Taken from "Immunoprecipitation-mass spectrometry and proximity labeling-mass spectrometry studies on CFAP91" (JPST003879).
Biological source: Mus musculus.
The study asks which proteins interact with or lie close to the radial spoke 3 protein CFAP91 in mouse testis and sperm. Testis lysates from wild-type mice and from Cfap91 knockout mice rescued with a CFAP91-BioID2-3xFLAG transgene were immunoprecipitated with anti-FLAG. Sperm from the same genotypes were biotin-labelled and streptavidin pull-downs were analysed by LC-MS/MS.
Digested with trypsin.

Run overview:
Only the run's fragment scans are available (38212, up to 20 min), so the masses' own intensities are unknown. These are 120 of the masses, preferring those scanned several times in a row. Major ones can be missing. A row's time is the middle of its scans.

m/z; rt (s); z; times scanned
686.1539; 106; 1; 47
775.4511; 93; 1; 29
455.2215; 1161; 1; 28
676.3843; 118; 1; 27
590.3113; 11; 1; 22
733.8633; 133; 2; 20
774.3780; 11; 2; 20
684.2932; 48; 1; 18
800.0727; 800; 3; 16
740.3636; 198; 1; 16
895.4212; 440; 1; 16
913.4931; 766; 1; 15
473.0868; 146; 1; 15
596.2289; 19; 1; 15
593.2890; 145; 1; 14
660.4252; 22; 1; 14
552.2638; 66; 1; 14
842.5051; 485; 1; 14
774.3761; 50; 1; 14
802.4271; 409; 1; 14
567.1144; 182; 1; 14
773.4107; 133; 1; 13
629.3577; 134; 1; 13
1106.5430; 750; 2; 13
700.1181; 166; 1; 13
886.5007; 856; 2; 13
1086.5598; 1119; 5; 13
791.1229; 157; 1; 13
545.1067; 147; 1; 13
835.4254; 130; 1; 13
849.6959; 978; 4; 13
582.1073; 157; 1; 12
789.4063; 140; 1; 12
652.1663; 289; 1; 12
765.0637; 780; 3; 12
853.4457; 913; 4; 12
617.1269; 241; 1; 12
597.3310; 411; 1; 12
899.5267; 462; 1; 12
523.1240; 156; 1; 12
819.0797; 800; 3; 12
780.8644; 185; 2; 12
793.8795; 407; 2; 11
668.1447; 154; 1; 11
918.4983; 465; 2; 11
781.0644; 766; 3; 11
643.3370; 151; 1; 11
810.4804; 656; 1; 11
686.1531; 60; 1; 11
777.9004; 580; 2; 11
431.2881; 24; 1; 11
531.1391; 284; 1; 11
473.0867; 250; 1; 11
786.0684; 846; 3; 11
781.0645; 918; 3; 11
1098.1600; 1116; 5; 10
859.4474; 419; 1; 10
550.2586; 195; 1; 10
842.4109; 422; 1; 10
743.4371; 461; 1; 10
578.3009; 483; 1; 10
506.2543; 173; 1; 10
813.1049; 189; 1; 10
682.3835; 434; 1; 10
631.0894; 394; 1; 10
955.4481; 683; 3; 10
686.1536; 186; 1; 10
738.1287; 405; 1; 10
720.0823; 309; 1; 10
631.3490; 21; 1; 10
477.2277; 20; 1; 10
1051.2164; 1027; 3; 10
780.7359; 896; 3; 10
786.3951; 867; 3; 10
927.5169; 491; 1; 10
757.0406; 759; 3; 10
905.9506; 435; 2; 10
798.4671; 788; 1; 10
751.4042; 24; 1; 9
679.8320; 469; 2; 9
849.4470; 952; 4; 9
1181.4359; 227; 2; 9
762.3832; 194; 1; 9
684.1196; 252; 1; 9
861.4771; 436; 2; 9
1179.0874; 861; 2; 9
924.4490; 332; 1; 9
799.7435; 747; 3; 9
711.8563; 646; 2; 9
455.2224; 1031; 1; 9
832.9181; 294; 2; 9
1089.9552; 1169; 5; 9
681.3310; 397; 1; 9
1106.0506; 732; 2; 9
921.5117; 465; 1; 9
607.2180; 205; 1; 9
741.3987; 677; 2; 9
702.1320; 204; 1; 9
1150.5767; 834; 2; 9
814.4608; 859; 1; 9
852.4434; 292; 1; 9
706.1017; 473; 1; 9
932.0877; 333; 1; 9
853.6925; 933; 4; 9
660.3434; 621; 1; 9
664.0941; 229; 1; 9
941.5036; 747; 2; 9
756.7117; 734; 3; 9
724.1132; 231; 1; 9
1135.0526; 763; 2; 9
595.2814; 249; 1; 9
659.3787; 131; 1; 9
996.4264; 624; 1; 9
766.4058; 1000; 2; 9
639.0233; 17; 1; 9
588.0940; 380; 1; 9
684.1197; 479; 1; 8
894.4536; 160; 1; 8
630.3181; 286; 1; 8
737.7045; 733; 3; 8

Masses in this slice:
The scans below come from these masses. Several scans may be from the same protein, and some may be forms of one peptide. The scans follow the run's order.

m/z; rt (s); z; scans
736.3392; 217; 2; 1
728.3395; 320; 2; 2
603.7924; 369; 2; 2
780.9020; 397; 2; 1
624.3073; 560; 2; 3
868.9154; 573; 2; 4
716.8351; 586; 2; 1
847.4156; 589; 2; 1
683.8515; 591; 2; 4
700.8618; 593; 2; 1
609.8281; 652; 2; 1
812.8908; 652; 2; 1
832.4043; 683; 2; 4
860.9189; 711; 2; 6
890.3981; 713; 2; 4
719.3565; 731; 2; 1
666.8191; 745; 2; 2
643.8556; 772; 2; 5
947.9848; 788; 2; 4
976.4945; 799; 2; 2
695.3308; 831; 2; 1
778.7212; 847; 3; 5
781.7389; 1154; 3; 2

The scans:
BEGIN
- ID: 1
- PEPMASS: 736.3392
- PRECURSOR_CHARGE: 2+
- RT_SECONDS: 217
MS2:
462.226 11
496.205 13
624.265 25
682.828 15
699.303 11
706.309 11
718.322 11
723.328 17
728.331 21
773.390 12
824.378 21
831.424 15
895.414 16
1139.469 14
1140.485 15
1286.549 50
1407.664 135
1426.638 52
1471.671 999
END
Rank 1: [Carbamidomethyl]-KFEDATVQSDM[Oxidation]K
Certainty: toss-up
From: Heat shock-related 70 kDa protein 2 (Hspa2, P17156), if the peptide is right
Peak identities:
- 462.226: b3
- 496.205: y4
- 624.265: y5
- 706.309: y6-NH3
- 723.328: y6
- 824.378: y7
- 895.414: y8
- 1139.469: y10
- 1286.549: y11
- 1471.671: p

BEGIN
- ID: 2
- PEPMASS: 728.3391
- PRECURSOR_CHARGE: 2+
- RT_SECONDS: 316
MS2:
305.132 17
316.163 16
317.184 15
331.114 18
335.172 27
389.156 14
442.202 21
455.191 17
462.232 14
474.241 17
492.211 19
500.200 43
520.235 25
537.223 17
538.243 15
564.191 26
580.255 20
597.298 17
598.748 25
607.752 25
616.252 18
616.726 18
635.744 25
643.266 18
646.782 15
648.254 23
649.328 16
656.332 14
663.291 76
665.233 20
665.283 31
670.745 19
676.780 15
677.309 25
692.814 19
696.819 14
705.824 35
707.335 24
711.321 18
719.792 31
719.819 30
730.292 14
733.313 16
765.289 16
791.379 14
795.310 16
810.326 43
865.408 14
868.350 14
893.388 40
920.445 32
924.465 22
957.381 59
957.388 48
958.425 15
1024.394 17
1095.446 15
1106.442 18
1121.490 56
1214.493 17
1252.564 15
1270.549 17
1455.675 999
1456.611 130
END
Rank 1: KFEDATVQSDM[Carbamidomethyl]K
Certainty: toss-up
From: Heat shock-related 70 kDa protein 2 (Hspa2, P17156), if the peptide is right
Peak identities:
- 335.172: y2
- 520.235: b4
- 537.223: y4
- 646.782: b11-NH3(2+)
- 648.254: y5-NH3
- 665.283: y5
- 719.819: p-NH3(2+)
- 791.379: b7
- 865.408: y7
- 1121.490: b10

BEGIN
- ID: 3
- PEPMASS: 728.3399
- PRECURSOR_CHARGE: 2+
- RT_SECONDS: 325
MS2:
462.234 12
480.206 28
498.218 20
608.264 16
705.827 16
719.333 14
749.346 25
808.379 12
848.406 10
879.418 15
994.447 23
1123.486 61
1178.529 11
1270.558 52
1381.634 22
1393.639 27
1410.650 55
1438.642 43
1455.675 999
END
Rank 1: [Carbamidomethyl]-KFEDATVQSDMK
Certainty: very likely
Lower-ranked matches: K[Carbamidomethyl]FEDATVQSDMK (long shot)
From: Heat shock-related 70 kDa protein 2 (Hspa2, P17156)
Peak identities (best match):
- 462.234: b3
- 480.206: y4
- 608.264: y5
- 719.333: p-H2O(2+)
- 749.346: b6
- 808.379: y7
- 848.406: b7
- 879.418: y8
- 994.447: y9
- 1123.486: y10
- 1178.529: b10
- 1270.558: y11
- 1455.675: p

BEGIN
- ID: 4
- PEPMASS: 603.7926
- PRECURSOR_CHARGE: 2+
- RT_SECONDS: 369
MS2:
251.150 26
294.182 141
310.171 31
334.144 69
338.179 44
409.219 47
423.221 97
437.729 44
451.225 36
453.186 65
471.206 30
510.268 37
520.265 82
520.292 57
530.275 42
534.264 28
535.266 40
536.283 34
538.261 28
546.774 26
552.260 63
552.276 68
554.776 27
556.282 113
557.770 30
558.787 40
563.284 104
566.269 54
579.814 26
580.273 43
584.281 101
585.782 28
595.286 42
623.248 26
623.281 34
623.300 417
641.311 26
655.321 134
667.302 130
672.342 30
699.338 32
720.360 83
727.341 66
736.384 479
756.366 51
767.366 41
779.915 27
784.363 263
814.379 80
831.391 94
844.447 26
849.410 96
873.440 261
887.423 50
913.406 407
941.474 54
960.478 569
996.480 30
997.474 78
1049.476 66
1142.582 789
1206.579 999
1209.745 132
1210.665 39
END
Rank 1: M[Oxidation]VSHLAEEFK
Certainty: near certain
From: Heat shock-related 70 kDa protein 2 (Hspa2, P17156)
Peak identities:
- 251.150: int HL
- 294.182: y2
- 334.144: b3
- 338.179: int SHL
- 409.219: int SHLA
- 423.221: y3
- 451.225: int HLAE
- 453.186: b4-H2O
- 471.206: b4
- 530.275: y9(2+)
- 534.264: y4-H2O
- 552.260: y4
- 566.269: b5-H2O
- 584.281: b5
- 595.286: p-NH3(2+)
- 623.300: y5
- 655.321: b6
- 720.360: b7-CH4SO
- 736.384: y6
- 756.366: a7
- 784.363: b7
- 849.410: b8-CH4SO
- 873.440: y7
- 913.406: b8
- 960.478: y8
- 996.480: b9-CH4SO
- 1206.579: p

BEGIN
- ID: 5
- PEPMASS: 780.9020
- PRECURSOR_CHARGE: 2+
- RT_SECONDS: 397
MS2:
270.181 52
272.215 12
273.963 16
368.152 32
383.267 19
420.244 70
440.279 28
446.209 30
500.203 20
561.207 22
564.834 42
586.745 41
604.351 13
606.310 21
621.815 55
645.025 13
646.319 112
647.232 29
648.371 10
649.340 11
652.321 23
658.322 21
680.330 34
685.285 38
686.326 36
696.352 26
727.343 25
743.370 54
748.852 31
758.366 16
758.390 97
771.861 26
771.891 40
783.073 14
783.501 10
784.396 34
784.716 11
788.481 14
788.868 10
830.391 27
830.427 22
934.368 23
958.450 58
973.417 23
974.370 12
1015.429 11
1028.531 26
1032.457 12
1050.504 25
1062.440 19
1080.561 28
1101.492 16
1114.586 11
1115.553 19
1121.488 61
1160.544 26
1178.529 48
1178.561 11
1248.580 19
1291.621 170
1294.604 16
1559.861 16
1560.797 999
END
Rank 1: [Carbamidomethyl]-IVIGYQSHADTATK
Certainty: likely
From: Eukaryotic translation initiation factor 4E (Eif4e, P63073), if the peptide is right
Peak identities:
- 270.181: b2
- 383.267: b3
- 420.244: y4
- 440.279: b4
- 606.310: y6
- 621.815: b11(2+)
- 646.319: y12(2+)
- 743.370: y7
- 771.891: p-H2O(2+)
- 830.391: y8
- 958.450: y9
- 1160.544: y11-H2O
- 1178.529: y11
- 1291.621: y12
- 1560.797: p

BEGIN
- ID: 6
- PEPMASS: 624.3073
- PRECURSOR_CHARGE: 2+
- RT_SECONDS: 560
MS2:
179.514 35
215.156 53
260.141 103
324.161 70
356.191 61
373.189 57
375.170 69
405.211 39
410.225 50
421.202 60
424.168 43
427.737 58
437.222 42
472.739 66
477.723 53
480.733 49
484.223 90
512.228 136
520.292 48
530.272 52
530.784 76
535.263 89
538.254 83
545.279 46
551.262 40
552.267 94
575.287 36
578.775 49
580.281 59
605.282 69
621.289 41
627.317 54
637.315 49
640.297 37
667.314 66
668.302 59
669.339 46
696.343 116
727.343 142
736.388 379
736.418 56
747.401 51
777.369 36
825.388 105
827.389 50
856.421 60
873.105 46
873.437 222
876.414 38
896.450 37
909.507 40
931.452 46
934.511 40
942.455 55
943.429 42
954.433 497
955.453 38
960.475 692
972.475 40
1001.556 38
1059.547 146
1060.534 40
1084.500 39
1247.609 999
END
Relative to scan 4, the neutral mass is about 41.03 Da heavier. The peaks in common include scan 4's y4, y6, y7, y8 and y9(2+). Moved by the same mass: that scan's b3 to 375.170, b4 to 512.228, b6 to 696.343, b7 to 825.388, b8 to 954.433.
Rank 1: [Carbamidomethyl]-MVSHLAEEFK
Certainty: likely
Lower-ranked matches: M[Carbamidomethyl]VSHLAEEFK (long shot)
From: Heat shock-related 70 kDa protein 2 (Hspa2, P17156)
Peak identities (best match):
- 260.141: a2
- 375.170: b3
- 405.211: y3-H2O
- 437.222: y7(2+)
- 477.723: b8(2+)
- 480.733: y8(2+)
- 512.228: b4
- 530.272: y9(2+)
- 551.262: b9(2+)
- 552.267: y4
- 605.282: y5-H2O
- 696.343: b6
- 736.388: y6
- 825.388: b7
- 856.421: y7-NH3
- 873.437: y7
- 942.455: y8-H2O
- 954.433: b8
- 960.475: y8
- 1059.547: y9
- 1247.609: p

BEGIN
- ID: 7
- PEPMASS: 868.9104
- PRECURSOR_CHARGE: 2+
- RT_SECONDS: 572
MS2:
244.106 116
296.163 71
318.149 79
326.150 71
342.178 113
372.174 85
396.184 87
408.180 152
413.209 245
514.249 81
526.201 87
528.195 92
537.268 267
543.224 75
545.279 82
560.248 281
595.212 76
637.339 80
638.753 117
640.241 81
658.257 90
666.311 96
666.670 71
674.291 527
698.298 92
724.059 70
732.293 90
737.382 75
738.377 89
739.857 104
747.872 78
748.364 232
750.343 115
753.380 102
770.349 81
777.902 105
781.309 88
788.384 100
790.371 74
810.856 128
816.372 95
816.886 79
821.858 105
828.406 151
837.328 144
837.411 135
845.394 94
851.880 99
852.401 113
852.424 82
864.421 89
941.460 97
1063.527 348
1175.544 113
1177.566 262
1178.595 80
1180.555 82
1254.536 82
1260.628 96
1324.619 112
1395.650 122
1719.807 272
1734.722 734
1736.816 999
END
Rank 1: NQVAM[Oxidation]NPTNTIFD[Carbamidomethyl]AK
Certainty: long shot
From: Heat shock-related 70 kDa protein 2 (Hspa2, P17156), if the peptide is right
Peak identities:
- 318.149: int VAM[Oxidation]
- 342.178: b3
- 396.184: b4-NH3
- 413.209: b4
- 537.268: y4
- 543.224: b5-NH3
- 560.248: b5
- 674.291: b6
- 747.872: y13(2+)
- 1063.527: y9
- 1177.566: y10
- 1324.619: y11
- 1395.650: y12
- 1736.816: p

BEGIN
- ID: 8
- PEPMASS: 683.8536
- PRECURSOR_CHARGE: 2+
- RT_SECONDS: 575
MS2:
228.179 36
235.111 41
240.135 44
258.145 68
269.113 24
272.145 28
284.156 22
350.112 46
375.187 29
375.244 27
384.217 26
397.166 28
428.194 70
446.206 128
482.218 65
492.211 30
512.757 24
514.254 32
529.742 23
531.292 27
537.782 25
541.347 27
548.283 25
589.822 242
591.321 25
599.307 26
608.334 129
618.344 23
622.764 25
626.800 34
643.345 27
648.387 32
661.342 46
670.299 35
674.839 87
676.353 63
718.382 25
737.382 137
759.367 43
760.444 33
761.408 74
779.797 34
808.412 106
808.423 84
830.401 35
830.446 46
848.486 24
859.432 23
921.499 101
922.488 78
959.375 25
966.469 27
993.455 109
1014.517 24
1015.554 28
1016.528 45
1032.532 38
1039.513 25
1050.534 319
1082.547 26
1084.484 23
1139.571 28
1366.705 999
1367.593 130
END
Rank 1: [Carbamidomethyl]-MKEIAEAYLGGK
Certainty: likely
From: Heat shock-related 70 kDa protein 2 (Hspa2, P17156), if the peptide is right
Peak identities:
- 428.194: b3-H2O
- 446.206: b3
- 589.822: y11(2+)
- 591.321: y6-NH3
- 608.334: y6
- 674.839: p-H2O(2+)
- 737.382: y7
- 759.367: b6
- 808.423: y8
- 830.401: b7
- 921.499: y9
- 993.455: b8
- 1032.532: y10-H2O
- 1050.534: y10
- 1366.705: p

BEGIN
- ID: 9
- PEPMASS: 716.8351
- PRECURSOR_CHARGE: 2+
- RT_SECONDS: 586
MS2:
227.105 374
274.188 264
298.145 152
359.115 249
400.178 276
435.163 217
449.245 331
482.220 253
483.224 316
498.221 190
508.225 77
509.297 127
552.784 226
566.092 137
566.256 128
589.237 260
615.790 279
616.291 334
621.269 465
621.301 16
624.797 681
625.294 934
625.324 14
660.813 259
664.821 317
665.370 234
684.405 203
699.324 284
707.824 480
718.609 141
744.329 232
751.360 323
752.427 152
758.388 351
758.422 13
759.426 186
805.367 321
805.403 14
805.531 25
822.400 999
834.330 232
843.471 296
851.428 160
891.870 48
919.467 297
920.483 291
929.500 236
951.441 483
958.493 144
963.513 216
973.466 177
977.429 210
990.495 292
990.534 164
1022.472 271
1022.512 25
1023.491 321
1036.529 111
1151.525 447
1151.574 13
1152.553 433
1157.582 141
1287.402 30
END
Rank 1: [Acetyl]-AAPEAEAQETAFR
Certainty: near certain
From: Small kinetochore-associated protein (Knstrn, Q9D9Z1)
Peak identities:
- 400.178: int AEAQ
- 482.220: b5
- 615.790: y11-H2O(2+)
- 616.291: y11-NH3(2+)
- 624.797: y11(2+)
- 625.294: y11(2+)+i
- 707.824: p-H2O(2+)
- 751.360: y6
- 805.367: y7-NH3
- 822.400: y7
- 951.441: y8
- 1022.472: y9
- 1151.525: y10

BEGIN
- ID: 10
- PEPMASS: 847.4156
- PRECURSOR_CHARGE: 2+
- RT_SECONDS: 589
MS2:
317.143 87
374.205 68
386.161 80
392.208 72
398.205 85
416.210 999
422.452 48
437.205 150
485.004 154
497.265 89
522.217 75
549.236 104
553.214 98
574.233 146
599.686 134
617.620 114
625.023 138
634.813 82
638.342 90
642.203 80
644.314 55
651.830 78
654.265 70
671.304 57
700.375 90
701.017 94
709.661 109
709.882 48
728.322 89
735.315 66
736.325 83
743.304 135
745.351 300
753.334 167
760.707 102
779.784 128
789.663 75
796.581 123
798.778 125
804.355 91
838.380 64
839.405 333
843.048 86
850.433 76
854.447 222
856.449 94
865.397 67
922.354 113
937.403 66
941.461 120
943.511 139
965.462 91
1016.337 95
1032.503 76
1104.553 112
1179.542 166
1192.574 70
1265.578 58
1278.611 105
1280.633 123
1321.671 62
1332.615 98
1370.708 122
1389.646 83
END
Rank 1: SVTSQSYSPLEVPDGK
Certainty: very likely
From: Stabilizer of axonemal microtubules 4 (Saxo4, Q148A4)
Peak identities:
- 317.143: int TSQ
- 416.210: y4
- 497.265: y5-H2O
- 644.314: y6
- 745.351: y14-H2O(2+)
- 753.334: b7
- 854.447: y8
- 1104.553: y10
- 1179.542: b11
- 1278.611: b12
- 1389.646: y13-NH3

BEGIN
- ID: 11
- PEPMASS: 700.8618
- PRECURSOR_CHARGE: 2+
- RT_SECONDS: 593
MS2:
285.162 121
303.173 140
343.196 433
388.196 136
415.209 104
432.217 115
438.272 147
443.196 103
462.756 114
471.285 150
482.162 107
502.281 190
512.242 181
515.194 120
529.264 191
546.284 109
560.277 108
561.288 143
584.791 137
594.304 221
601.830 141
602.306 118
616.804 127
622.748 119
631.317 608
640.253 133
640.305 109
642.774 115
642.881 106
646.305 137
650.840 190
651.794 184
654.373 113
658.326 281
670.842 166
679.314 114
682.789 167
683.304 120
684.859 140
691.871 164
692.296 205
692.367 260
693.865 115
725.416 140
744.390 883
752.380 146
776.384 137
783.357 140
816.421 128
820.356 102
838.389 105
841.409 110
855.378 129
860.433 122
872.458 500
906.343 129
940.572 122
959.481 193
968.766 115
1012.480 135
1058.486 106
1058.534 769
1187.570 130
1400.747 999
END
Rank 1: TLQWQLAQEQR
Certainty: near certain
From: Testis-expressed protein 22 (Tex22, Q9D9U4)
Peak identities:
- 303.173: y2
- 343.196: b3
- 432.217: y3
- 512.242: b4-NH3
- 560.277: y4
- 584.791: y9-H2O(2+)
- 631.317: y5
- 640.305: b5-NH3
- 691.871: p-H2O(2+)
- 692.367: p-H2O(2+)+i
- 744.390: y6
- 872.458: y7
- 1058.534: y8

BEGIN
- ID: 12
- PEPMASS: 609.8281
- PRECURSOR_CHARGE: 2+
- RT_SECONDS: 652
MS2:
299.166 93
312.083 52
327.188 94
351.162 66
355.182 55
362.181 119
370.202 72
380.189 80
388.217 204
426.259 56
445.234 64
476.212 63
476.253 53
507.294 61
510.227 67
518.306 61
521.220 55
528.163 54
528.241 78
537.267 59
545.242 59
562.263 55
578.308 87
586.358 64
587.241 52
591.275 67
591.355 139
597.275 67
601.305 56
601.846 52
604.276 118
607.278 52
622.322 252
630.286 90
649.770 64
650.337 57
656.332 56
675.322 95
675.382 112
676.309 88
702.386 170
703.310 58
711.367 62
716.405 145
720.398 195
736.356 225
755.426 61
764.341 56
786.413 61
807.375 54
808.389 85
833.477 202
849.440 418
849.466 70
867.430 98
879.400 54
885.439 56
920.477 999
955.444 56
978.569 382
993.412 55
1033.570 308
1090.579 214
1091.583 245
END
Rank 1: GAGIALNDNFVK
Certainty: near certain
From: Glyceraldehyde-3-phosphate dehydrogenase (Gapdh, P16858)
Peak identities:
- 299.166: b4
- 370.202: b5
- 476.212: int DNFV
- 507.294: y4
- 601.305: p-NH3(2+)
- 622.322: y5
- 736.356: y6
- 808.389: b9-H2O
- 849.440: y7
- 920.477: y8
- 955.444: b10-H2O
- 1033.570: y9
- 1090.579: y10
- 1091.583: y10+i

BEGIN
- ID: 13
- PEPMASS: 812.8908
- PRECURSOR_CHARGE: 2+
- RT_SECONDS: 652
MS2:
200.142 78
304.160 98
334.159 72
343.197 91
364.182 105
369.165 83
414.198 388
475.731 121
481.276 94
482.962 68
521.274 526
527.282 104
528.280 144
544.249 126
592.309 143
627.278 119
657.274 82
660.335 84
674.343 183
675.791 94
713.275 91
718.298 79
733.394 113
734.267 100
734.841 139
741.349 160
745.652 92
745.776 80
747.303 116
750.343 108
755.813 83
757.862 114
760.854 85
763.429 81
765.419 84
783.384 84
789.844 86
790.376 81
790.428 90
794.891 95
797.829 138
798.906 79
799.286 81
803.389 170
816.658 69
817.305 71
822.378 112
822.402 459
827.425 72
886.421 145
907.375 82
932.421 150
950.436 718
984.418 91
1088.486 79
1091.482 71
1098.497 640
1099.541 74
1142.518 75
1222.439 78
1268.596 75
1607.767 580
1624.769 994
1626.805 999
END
Rank 1: [Carbamidomethyl]-VAEGIFETEAPGGYK
Certainty: very likely
From: Glyoxalase domain-containing protein 4 (Glod4, Q9CPV4)
Peak identities:
- 200.142: a2
- 414.198: b4
- 521.274: y5
- 527.282: b5
- 592.309: y6
- 674.343: b6
- 734.841: y14(2+)
- 803.389: b7
- 822.402: y8
- 886.421: b8-H2O
- 1098.497: y10
- 1268.596: y12
- 1624.769: p

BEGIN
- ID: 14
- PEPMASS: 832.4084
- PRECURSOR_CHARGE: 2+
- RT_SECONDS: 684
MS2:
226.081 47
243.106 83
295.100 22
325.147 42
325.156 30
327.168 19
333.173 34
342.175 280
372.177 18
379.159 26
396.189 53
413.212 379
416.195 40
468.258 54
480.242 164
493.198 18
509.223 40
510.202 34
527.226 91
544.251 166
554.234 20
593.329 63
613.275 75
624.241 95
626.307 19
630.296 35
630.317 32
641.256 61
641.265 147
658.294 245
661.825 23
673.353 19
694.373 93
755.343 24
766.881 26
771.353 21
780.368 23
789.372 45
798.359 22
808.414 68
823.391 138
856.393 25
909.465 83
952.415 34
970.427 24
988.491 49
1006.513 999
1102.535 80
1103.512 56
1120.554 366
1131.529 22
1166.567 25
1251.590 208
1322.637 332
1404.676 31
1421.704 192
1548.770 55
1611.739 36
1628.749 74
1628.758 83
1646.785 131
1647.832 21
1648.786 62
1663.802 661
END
Rank 1: NQVAMNPTNTIFDAK
Certainty: near certain
From: Heat shock-related 70 kDa protein 2 (Hspa2, P17156)
Peak identities:
- 226.081: b2-NH3
- 243.106: b2
- 325.147: b3-NH3
- 333.173: y3
- 342.175: b3
- 396.189: b4-NH3
- 413.212: b4
- 416.195: int VAMN
- 480.242: y4
- 527.226: b5-NH3
- 544.251: b5
- 593.329: y5
- 626.307: y11(2+)
- 630.296: a6
- 641.265: b6-NH3
- 658.294: b6
- 661.825: y12(2+)
- 694.373: y6
- 755.343: b7
- 766.881: y14-NH3(2+)
- 808.414: y7
- 823.391: p-H2O(2+)
- 856.393: b8
- 909.465: y8
- 952.415: b9-H2O
- 970.427: b9
- 988.491: y9-H2O
- 1006.513: y9
- 1102.535: y10-H2O
- 1103.512: y10-NH3
- 1120.554: y10
- 1166.567: b11-H2O
- 1251.590: y11
- 1322.637: y12
- 1404.676: y13-NH3
- 1421.704: y13
- 1663.802: p

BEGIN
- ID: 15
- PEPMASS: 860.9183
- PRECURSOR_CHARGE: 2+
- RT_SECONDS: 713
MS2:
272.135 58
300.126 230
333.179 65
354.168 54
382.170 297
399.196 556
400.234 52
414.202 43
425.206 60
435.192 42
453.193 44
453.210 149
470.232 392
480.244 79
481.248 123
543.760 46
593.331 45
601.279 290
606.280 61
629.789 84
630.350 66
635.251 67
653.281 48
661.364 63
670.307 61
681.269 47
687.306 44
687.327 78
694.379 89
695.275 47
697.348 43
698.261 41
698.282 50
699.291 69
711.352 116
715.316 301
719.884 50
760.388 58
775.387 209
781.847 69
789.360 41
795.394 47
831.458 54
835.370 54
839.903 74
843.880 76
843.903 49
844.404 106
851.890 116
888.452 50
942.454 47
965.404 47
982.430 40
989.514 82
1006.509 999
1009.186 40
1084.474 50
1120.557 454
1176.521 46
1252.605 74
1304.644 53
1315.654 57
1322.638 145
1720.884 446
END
Relative to scan 14, the neutral mass is about 57.02 Da heavier. Recurring here: that scan's y3, y4, y5, y6, y9, y10 and y12. Moved by the same mass: scan 14's b2 to 300.126, b3 to 399.196, b4 to 470.232, b5 to 601.279, b6 to 715.316.
Rank 1: [Carbamidomethyl]-NQVAMNPTNTIFDAK
Certainty: very likely
From: Heat shock-related 70 kDa protein 2 (Hspa2, P17156)
Peak identities:
- 272.135: a2
- 300.126: b2
- 333.179: y3
- 382.170: b3-NH3
- 399.196: b3
- 453.210: b4-NH3
- 470.232: b4
- 480.244: y4
- 593.331: y5
- 601.279: b5
- 687.327: a6
- 694.379: y6
- 698.282: b6-NH3
- 711.352: y13(2+)
- 715.316: b6
- 775.387: y14(2+)
- 1006.509: y9
- 1120.557: y10
- 1304.644: y12-H2O
- 1322.638: y12

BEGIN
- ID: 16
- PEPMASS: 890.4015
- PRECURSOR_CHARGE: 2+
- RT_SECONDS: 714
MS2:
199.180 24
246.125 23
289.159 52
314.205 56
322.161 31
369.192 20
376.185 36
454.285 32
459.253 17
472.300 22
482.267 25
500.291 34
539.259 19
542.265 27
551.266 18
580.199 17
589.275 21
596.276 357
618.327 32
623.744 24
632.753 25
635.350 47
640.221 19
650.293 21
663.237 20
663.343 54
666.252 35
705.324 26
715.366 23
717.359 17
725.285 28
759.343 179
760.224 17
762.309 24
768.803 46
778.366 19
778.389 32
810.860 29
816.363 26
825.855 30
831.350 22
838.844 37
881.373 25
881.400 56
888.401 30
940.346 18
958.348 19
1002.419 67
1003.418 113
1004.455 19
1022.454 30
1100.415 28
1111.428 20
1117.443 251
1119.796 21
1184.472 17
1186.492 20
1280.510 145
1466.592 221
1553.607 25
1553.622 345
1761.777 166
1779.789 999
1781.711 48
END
Rank 1: LISWYDNEYGYSNR
Certainty: near certain
From: Glyceraldehyde-3-phosphate dehydrogenase (Gapdh, P16858)
Peak identities:
- 199.180: a2
- 289.159: y2
- 314.205: b3
- 376.185: y3
- 482.267: b4-H2O
- 500.291: b4
- 539.259: y4
- 596.276: y5
- 635.350: a5
- 663.343: b5
- 725.285: y11-NH3(2+)
- 759.343: y6
- 768.803: y12-NH3(2+)
- 778.366: b6
- 881.400: p-H2O(2+)
- 888.401: y7
- 1002.419: y8
- 1004.455: b8-NH3
- 1100.415: y9-NH3
- 1117.443: y9
- 1280.510: y10
- 1466.592: y11
- 1553.622: y12
- 1779.789: p

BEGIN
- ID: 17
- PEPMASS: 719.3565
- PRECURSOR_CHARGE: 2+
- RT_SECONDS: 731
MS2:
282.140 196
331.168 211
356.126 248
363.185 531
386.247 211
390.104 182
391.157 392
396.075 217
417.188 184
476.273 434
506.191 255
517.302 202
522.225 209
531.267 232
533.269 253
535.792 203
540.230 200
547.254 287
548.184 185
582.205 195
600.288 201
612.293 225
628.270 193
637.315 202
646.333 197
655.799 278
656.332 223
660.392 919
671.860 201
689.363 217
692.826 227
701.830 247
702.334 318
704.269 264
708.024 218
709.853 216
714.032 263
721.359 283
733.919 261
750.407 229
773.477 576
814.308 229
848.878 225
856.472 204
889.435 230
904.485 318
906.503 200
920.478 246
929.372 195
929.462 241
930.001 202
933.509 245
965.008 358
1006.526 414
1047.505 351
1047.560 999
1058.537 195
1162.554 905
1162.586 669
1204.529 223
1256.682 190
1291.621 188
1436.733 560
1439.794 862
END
Rank 1: FQDNC[Carbamidomethyl]LALLESK
Certainty: near certain
From: Small kinetochore-associated protein (Knstrn, Q9D9Z1)
Peak identities:
- 363.185: y3
- 391.157: b3
- 476.273: y4
- 637.315: y11-NH3(2+)
- 660.392: y6
- 773.477: y7
- 933.509: y8
- 1047.560: y9
- 1162.586: y10
- 1291.621: b11

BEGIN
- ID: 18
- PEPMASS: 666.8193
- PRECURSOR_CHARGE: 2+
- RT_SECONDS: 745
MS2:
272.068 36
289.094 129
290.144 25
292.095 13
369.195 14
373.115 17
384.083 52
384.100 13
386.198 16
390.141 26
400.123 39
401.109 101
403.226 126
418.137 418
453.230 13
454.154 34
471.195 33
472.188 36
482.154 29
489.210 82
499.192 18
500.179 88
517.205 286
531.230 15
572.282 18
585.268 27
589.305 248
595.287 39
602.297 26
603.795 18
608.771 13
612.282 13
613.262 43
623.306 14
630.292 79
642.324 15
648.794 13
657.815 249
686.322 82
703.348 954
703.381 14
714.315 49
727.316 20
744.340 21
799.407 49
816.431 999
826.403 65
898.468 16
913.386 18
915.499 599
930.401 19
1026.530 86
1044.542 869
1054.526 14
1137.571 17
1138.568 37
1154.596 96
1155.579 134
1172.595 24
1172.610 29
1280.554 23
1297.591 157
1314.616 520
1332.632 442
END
Rank 1: C[Carbamidomethyl]QEVINWLDR
Certainty: near certain
From: Heat shock-related 70 kDa protein 2 (Hspa2, P17156)
Peak identities:
- 272.068: b2-NH3
- 289.094: b2
- 290.144: y2
- 386.198: y3-NH3
- 390.141: a3
- 400.123: b3-H2O
- 401.109: b3-NH3
- 403.226: y3
- 418.137: b3
- 489.210: a4
- 499.192: b4-H2O
- 500.179: b4-NH3
- 517.205: b4
- 572.282: y4-NH3
- 589.305: y4
- 602.297: a5
- 612.282: b5-H2O
- 613.262: b5-NH3
- 630.292: b5
- 657.815: p-H2O(2+)
- 686.322: y5-NH3
- 703.348: y5
- 799.407: y6-NH3
- 816.431: y6
- 898.468: y7-NH3
- 913.386: b7-NH3
- 915.499: y7
- 930.401: b7
- 1026.530: y8-H2O
- 1044.542: y8
- 1154.596: y9-H2O
- 1155.579: y9-NH3
- 1172.595: y9
- 1332.632: p

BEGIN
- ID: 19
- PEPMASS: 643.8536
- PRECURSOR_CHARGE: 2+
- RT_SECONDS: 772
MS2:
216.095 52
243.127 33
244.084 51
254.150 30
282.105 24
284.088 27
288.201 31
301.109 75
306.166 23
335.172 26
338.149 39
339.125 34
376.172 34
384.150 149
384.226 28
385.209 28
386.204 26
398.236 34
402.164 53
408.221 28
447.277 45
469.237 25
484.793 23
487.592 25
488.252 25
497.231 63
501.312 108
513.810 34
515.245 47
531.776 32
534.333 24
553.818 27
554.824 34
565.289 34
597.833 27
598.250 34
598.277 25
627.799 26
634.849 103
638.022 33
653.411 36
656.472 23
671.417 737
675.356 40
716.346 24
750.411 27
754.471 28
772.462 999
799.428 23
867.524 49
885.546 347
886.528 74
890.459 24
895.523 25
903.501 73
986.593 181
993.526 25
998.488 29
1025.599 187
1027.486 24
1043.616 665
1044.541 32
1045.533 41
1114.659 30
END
Rank 1: [Carbamidomethyl]-DAGTITGLNVLR
Certainty: likely
Lower-ranked matches: D[Carbamidomethyl]AGTITGLNVLR (long shot)
From: Heat shock-related 70 kDa protein 2 (Hspa2, P17156)
Peak identities (best match):
- 216.095: a2
- 288.201: y2
- 301.109: b3
- 384.150: b4-H2O
- 386.204: int TGLN
- 402.164: b4
- 484.793: y9-H2O(2+)
- 497.231: b5-H2O
- 501.312: y4
- 515.245: b5
- 598.277: b6-H2O
- 634.849: p-H2O(2+)
- 671.417: y6
- 772.462: y7
- 885.546: y8
- 986.593: y9
- 1025.599: y10-H2O
- 1043.616: y10
- 1114.659: y11

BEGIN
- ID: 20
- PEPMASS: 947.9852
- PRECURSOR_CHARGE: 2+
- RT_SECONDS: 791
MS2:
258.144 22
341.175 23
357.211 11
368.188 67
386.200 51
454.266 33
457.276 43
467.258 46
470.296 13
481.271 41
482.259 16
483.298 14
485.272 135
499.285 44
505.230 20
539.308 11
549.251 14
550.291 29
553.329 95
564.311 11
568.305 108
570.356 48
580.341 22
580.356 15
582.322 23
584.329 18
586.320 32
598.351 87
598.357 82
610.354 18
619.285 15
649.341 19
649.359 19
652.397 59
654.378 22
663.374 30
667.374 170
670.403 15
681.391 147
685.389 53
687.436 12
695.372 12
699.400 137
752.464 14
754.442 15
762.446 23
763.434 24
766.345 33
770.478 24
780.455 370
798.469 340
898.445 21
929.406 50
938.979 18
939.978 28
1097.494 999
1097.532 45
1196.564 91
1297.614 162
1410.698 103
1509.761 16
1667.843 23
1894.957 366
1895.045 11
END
Rank 1: VQSAVITVPAYFNDSQR
Certainty: near certain
From: Heat shock-related 70 kDa protein 2 (Hspa2, P17156)
Peak identities:
- 258.144: int SAV
- 368.188: b4-H2O
- 386.200: b4
- 457.276: a5
- 467.258: b5-H2O
- 485.272: b5
- 505.230: y4
- 549.251: y9(2+)
- 570.356: a6
- 580.341: b6-H2O
- 598.357: b6
- 619.285: y5
- 681.391: b7-H2O
- 699.400: b7
- 766.345: y6
- 770.478: a8
- 780.455: b8-H2O
- 798.469: b8
- 898.445: y16(2+)
- 929.406: y7
- 938.979: p-H2O(2+)
- 1097.494: y9
- 1196.564: y10
- 1297.614: y11
- 1410.698: y12
- 1509.761: y13
- 1667.843: y15
- 1894.957: p

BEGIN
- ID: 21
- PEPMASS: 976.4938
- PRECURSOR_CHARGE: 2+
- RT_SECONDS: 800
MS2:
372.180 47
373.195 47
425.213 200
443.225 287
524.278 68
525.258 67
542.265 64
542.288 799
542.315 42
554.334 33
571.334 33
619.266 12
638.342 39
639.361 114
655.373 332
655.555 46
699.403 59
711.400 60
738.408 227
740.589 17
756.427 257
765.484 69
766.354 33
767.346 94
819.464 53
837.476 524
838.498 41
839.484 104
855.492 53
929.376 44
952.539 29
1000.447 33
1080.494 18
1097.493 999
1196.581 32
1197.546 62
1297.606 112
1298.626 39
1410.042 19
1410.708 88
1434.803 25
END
Rank 1: [Carbamidomethyl]-VQSAVITVPAYFNDSQR
Certainty: toss-up
From: Heat shock-related 70 kDa protein 2 (Hspa2, P17156), if the peptide is right
Peak identities:
- 425.213: b4-H2O
- 443.225: b4
- 524.278: b5-H2O
- 525.258: b5-NH3
- 542.288: b5
- 638.342: b6-NH3
- 655.373: b6
- 738.408: b7-H2O
- 756.427: b7
- 766.354: y6
- 837.476: b8-H2O
- 855.492: b8
- 952.539: b9
- 1000.447: y8
- 1080.494: y9-NH3
- 1097.493: y9
- 1196.581: y10
- 1297.606: y11
- 1410.708: y12

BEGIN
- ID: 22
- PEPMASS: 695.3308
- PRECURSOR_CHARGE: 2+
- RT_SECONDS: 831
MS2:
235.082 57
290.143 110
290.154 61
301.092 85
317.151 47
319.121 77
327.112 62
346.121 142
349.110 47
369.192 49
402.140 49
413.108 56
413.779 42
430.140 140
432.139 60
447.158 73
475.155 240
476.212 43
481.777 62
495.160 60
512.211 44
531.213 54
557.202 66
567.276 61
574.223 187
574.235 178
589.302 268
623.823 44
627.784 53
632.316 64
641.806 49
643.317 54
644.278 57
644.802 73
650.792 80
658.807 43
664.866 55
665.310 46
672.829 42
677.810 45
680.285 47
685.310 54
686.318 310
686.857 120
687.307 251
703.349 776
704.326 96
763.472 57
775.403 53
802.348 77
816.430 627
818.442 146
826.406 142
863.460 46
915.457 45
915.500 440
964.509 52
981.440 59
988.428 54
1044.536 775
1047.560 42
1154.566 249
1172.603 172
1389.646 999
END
Compared with scan 18, this peptide measures about 57.02 Da heavier. Recurring here: that scan's y2, y4, y5, y6, y7, y8 and y9. Moved by the same mass: that scan's b2 to 346.121, b3 to 475.155, b4 to 574.235, b5 to 687.307.
Rank 1: [Carbamidomethyl]-C[Carbamidomethyl]QEVINWLDR
Certainty: very likely
From: Heat shock-related 70 kDa protein 2 (Hspa2, P17156)
Peak identities:
- 290.143: y2
- 346.121: b2
- 447.158: a3
- 475.155: b3
- 557.202: b4-NH3
- 574.235: b4
- 589.302: y4
- 686.318: p-H2O(2+)
- 687.307: b5
- 703.349: y5
- 816.430: y6
- 915.500: y7
- 1044.536: y8
- 1154.566: y9-H2O
- 1172.603: y9
- 1389.646: p

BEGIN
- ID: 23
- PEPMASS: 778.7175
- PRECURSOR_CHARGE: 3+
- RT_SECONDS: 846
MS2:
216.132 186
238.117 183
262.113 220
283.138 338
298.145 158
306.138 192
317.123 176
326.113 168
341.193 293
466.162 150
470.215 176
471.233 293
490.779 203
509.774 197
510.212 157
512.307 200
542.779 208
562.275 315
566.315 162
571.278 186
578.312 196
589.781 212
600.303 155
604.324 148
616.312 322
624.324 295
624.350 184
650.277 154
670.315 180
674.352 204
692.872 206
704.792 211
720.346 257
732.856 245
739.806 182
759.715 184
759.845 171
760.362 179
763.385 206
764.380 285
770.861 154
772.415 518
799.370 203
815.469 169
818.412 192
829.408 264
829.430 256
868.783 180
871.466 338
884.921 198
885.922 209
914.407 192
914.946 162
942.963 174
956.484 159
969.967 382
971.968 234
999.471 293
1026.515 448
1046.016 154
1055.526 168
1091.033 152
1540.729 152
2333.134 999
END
Rank 1: no confident match

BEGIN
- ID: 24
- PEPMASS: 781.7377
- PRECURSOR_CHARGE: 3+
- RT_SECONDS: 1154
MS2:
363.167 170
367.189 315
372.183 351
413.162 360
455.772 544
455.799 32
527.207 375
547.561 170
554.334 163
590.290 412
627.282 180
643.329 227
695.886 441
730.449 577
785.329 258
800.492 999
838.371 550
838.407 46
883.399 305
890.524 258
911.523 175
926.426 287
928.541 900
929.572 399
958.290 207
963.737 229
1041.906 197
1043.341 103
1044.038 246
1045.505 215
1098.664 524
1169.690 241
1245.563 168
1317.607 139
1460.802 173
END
Rank 1: [Carbamidomethyl]-SINPDEAVAYGAAVQAAILIGDK
Certainty: long shot
From: Heat shock-related 70 kDa protein 2 (Hspa2, P17156), if the peptide is right
Peak identities:
- 372.183: b3
- 413.162: int PDEA
- 455.772: y9-H2O(2+)
- 800.492: y8
- 883.399: b8
- 911.523: y9-NH3
- 928.541: y9
- 1098.664: y11
- 1169.690: y12
- 1245.563: b12
- 1460.802: y15

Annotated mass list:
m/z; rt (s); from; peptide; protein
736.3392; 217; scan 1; [Carbamidomethyl]-KFEDATVQSDM[Oxidation]K (only a guess); Hspa2, if the peptide is right
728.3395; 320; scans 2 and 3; [Carbamidomethyl]-KFEDATVQSDMK (site uncertain); Hspa2
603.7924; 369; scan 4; M[Oxidation]VSHLAEEFK; Hspa2
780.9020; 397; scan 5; [Carbamidomethyl]-IVIGYQSHADTATK (uncertain); Eif4e, if the peptide is right
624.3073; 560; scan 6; [Carbamidomethyl]-MVSHLAEEFK (site uncertain); Hspa2
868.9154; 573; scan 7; NQVAM[Oxidation]NPTNTIFD[Carbamidomethyl]AK (only a guess); Hspa2, if the peptide is right
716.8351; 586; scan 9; [Acetyl]-AAPEAEAQETAFR; Knstrn
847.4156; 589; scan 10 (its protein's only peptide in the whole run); SVTSQSYSPLEVPDGK; Saxo4 (rests on one peptide)
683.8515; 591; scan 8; [Carbamidomethyl]-MKEIAEAYLGGK (uncertain); Hspa2, if the peptide is right
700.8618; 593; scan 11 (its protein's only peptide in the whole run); TLQWQLAQEQR; Tex22 (rests on one peptide)
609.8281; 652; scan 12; GAGIALNDNFVK; Gapdh
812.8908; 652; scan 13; [Carbamidomethyl]-VAEGIFETEAPGGYK; Glod4
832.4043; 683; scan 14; NQVAMNPTNTIFDAK; Hspa2
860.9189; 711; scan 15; [Carbamidomethyl]-NQVAMNPTNTIFDAK; Hspa2
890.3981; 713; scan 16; LISWYDNEYGYSNR; Gapdh
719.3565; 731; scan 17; FQDNC[Carbamidomethyl]LALLESK; Knstrn
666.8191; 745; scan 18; C[Carbamidomethyl]QEVINWLDR; Hspa2
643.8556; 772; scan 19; [Carbamidomethyl]-DAGTITGLNVLR (site uncertain); Hspa2
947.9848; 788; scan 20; VQSAVITVPAYFNDSQR; Hspa2
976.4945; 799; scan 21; [Carbamidomethyl]-VQSAVITVPAYFNDSQR (only a guess); Hspa2, if the peptide is right
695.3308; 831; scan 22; [Carbamidomethyl]-C[Carbamidomethyl]QEVINWLDR; Hspa2
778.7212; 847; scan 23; not assigned; -
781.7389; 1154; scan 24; [Carbamidomethyl]-SINPDEAVAYGAAVQAAILIGDK (only a guess); Hspa2, if the peptide is right

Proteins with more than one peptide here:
- Scans 3, 4, 6, 14, 15, 18, 19, 20 and 22: 6 peptides of Heat shock-related 70 kDa protein 2 (Hspa2, P17156). These scans cover residues 58-72, 78-89, 140-156, 161-172, 240-249 and 577-586 of its 633 residues. Scans 1, 2, 7, 8, 21 and 24 may belong here too.
- Scans 9 and 17: 2 peptides of Small kinetochore-associated protein (Knstrn, Q9D9Z1). These scans cover residues 2-14 and 210-221 of its 312 residues.
- Scans 12 and 16: 2 peptides of Glyceraldehyde-3-phosphate dehydrogenase (Gapdh, P16858). These scans cover residues 296-321 of its 333 residues.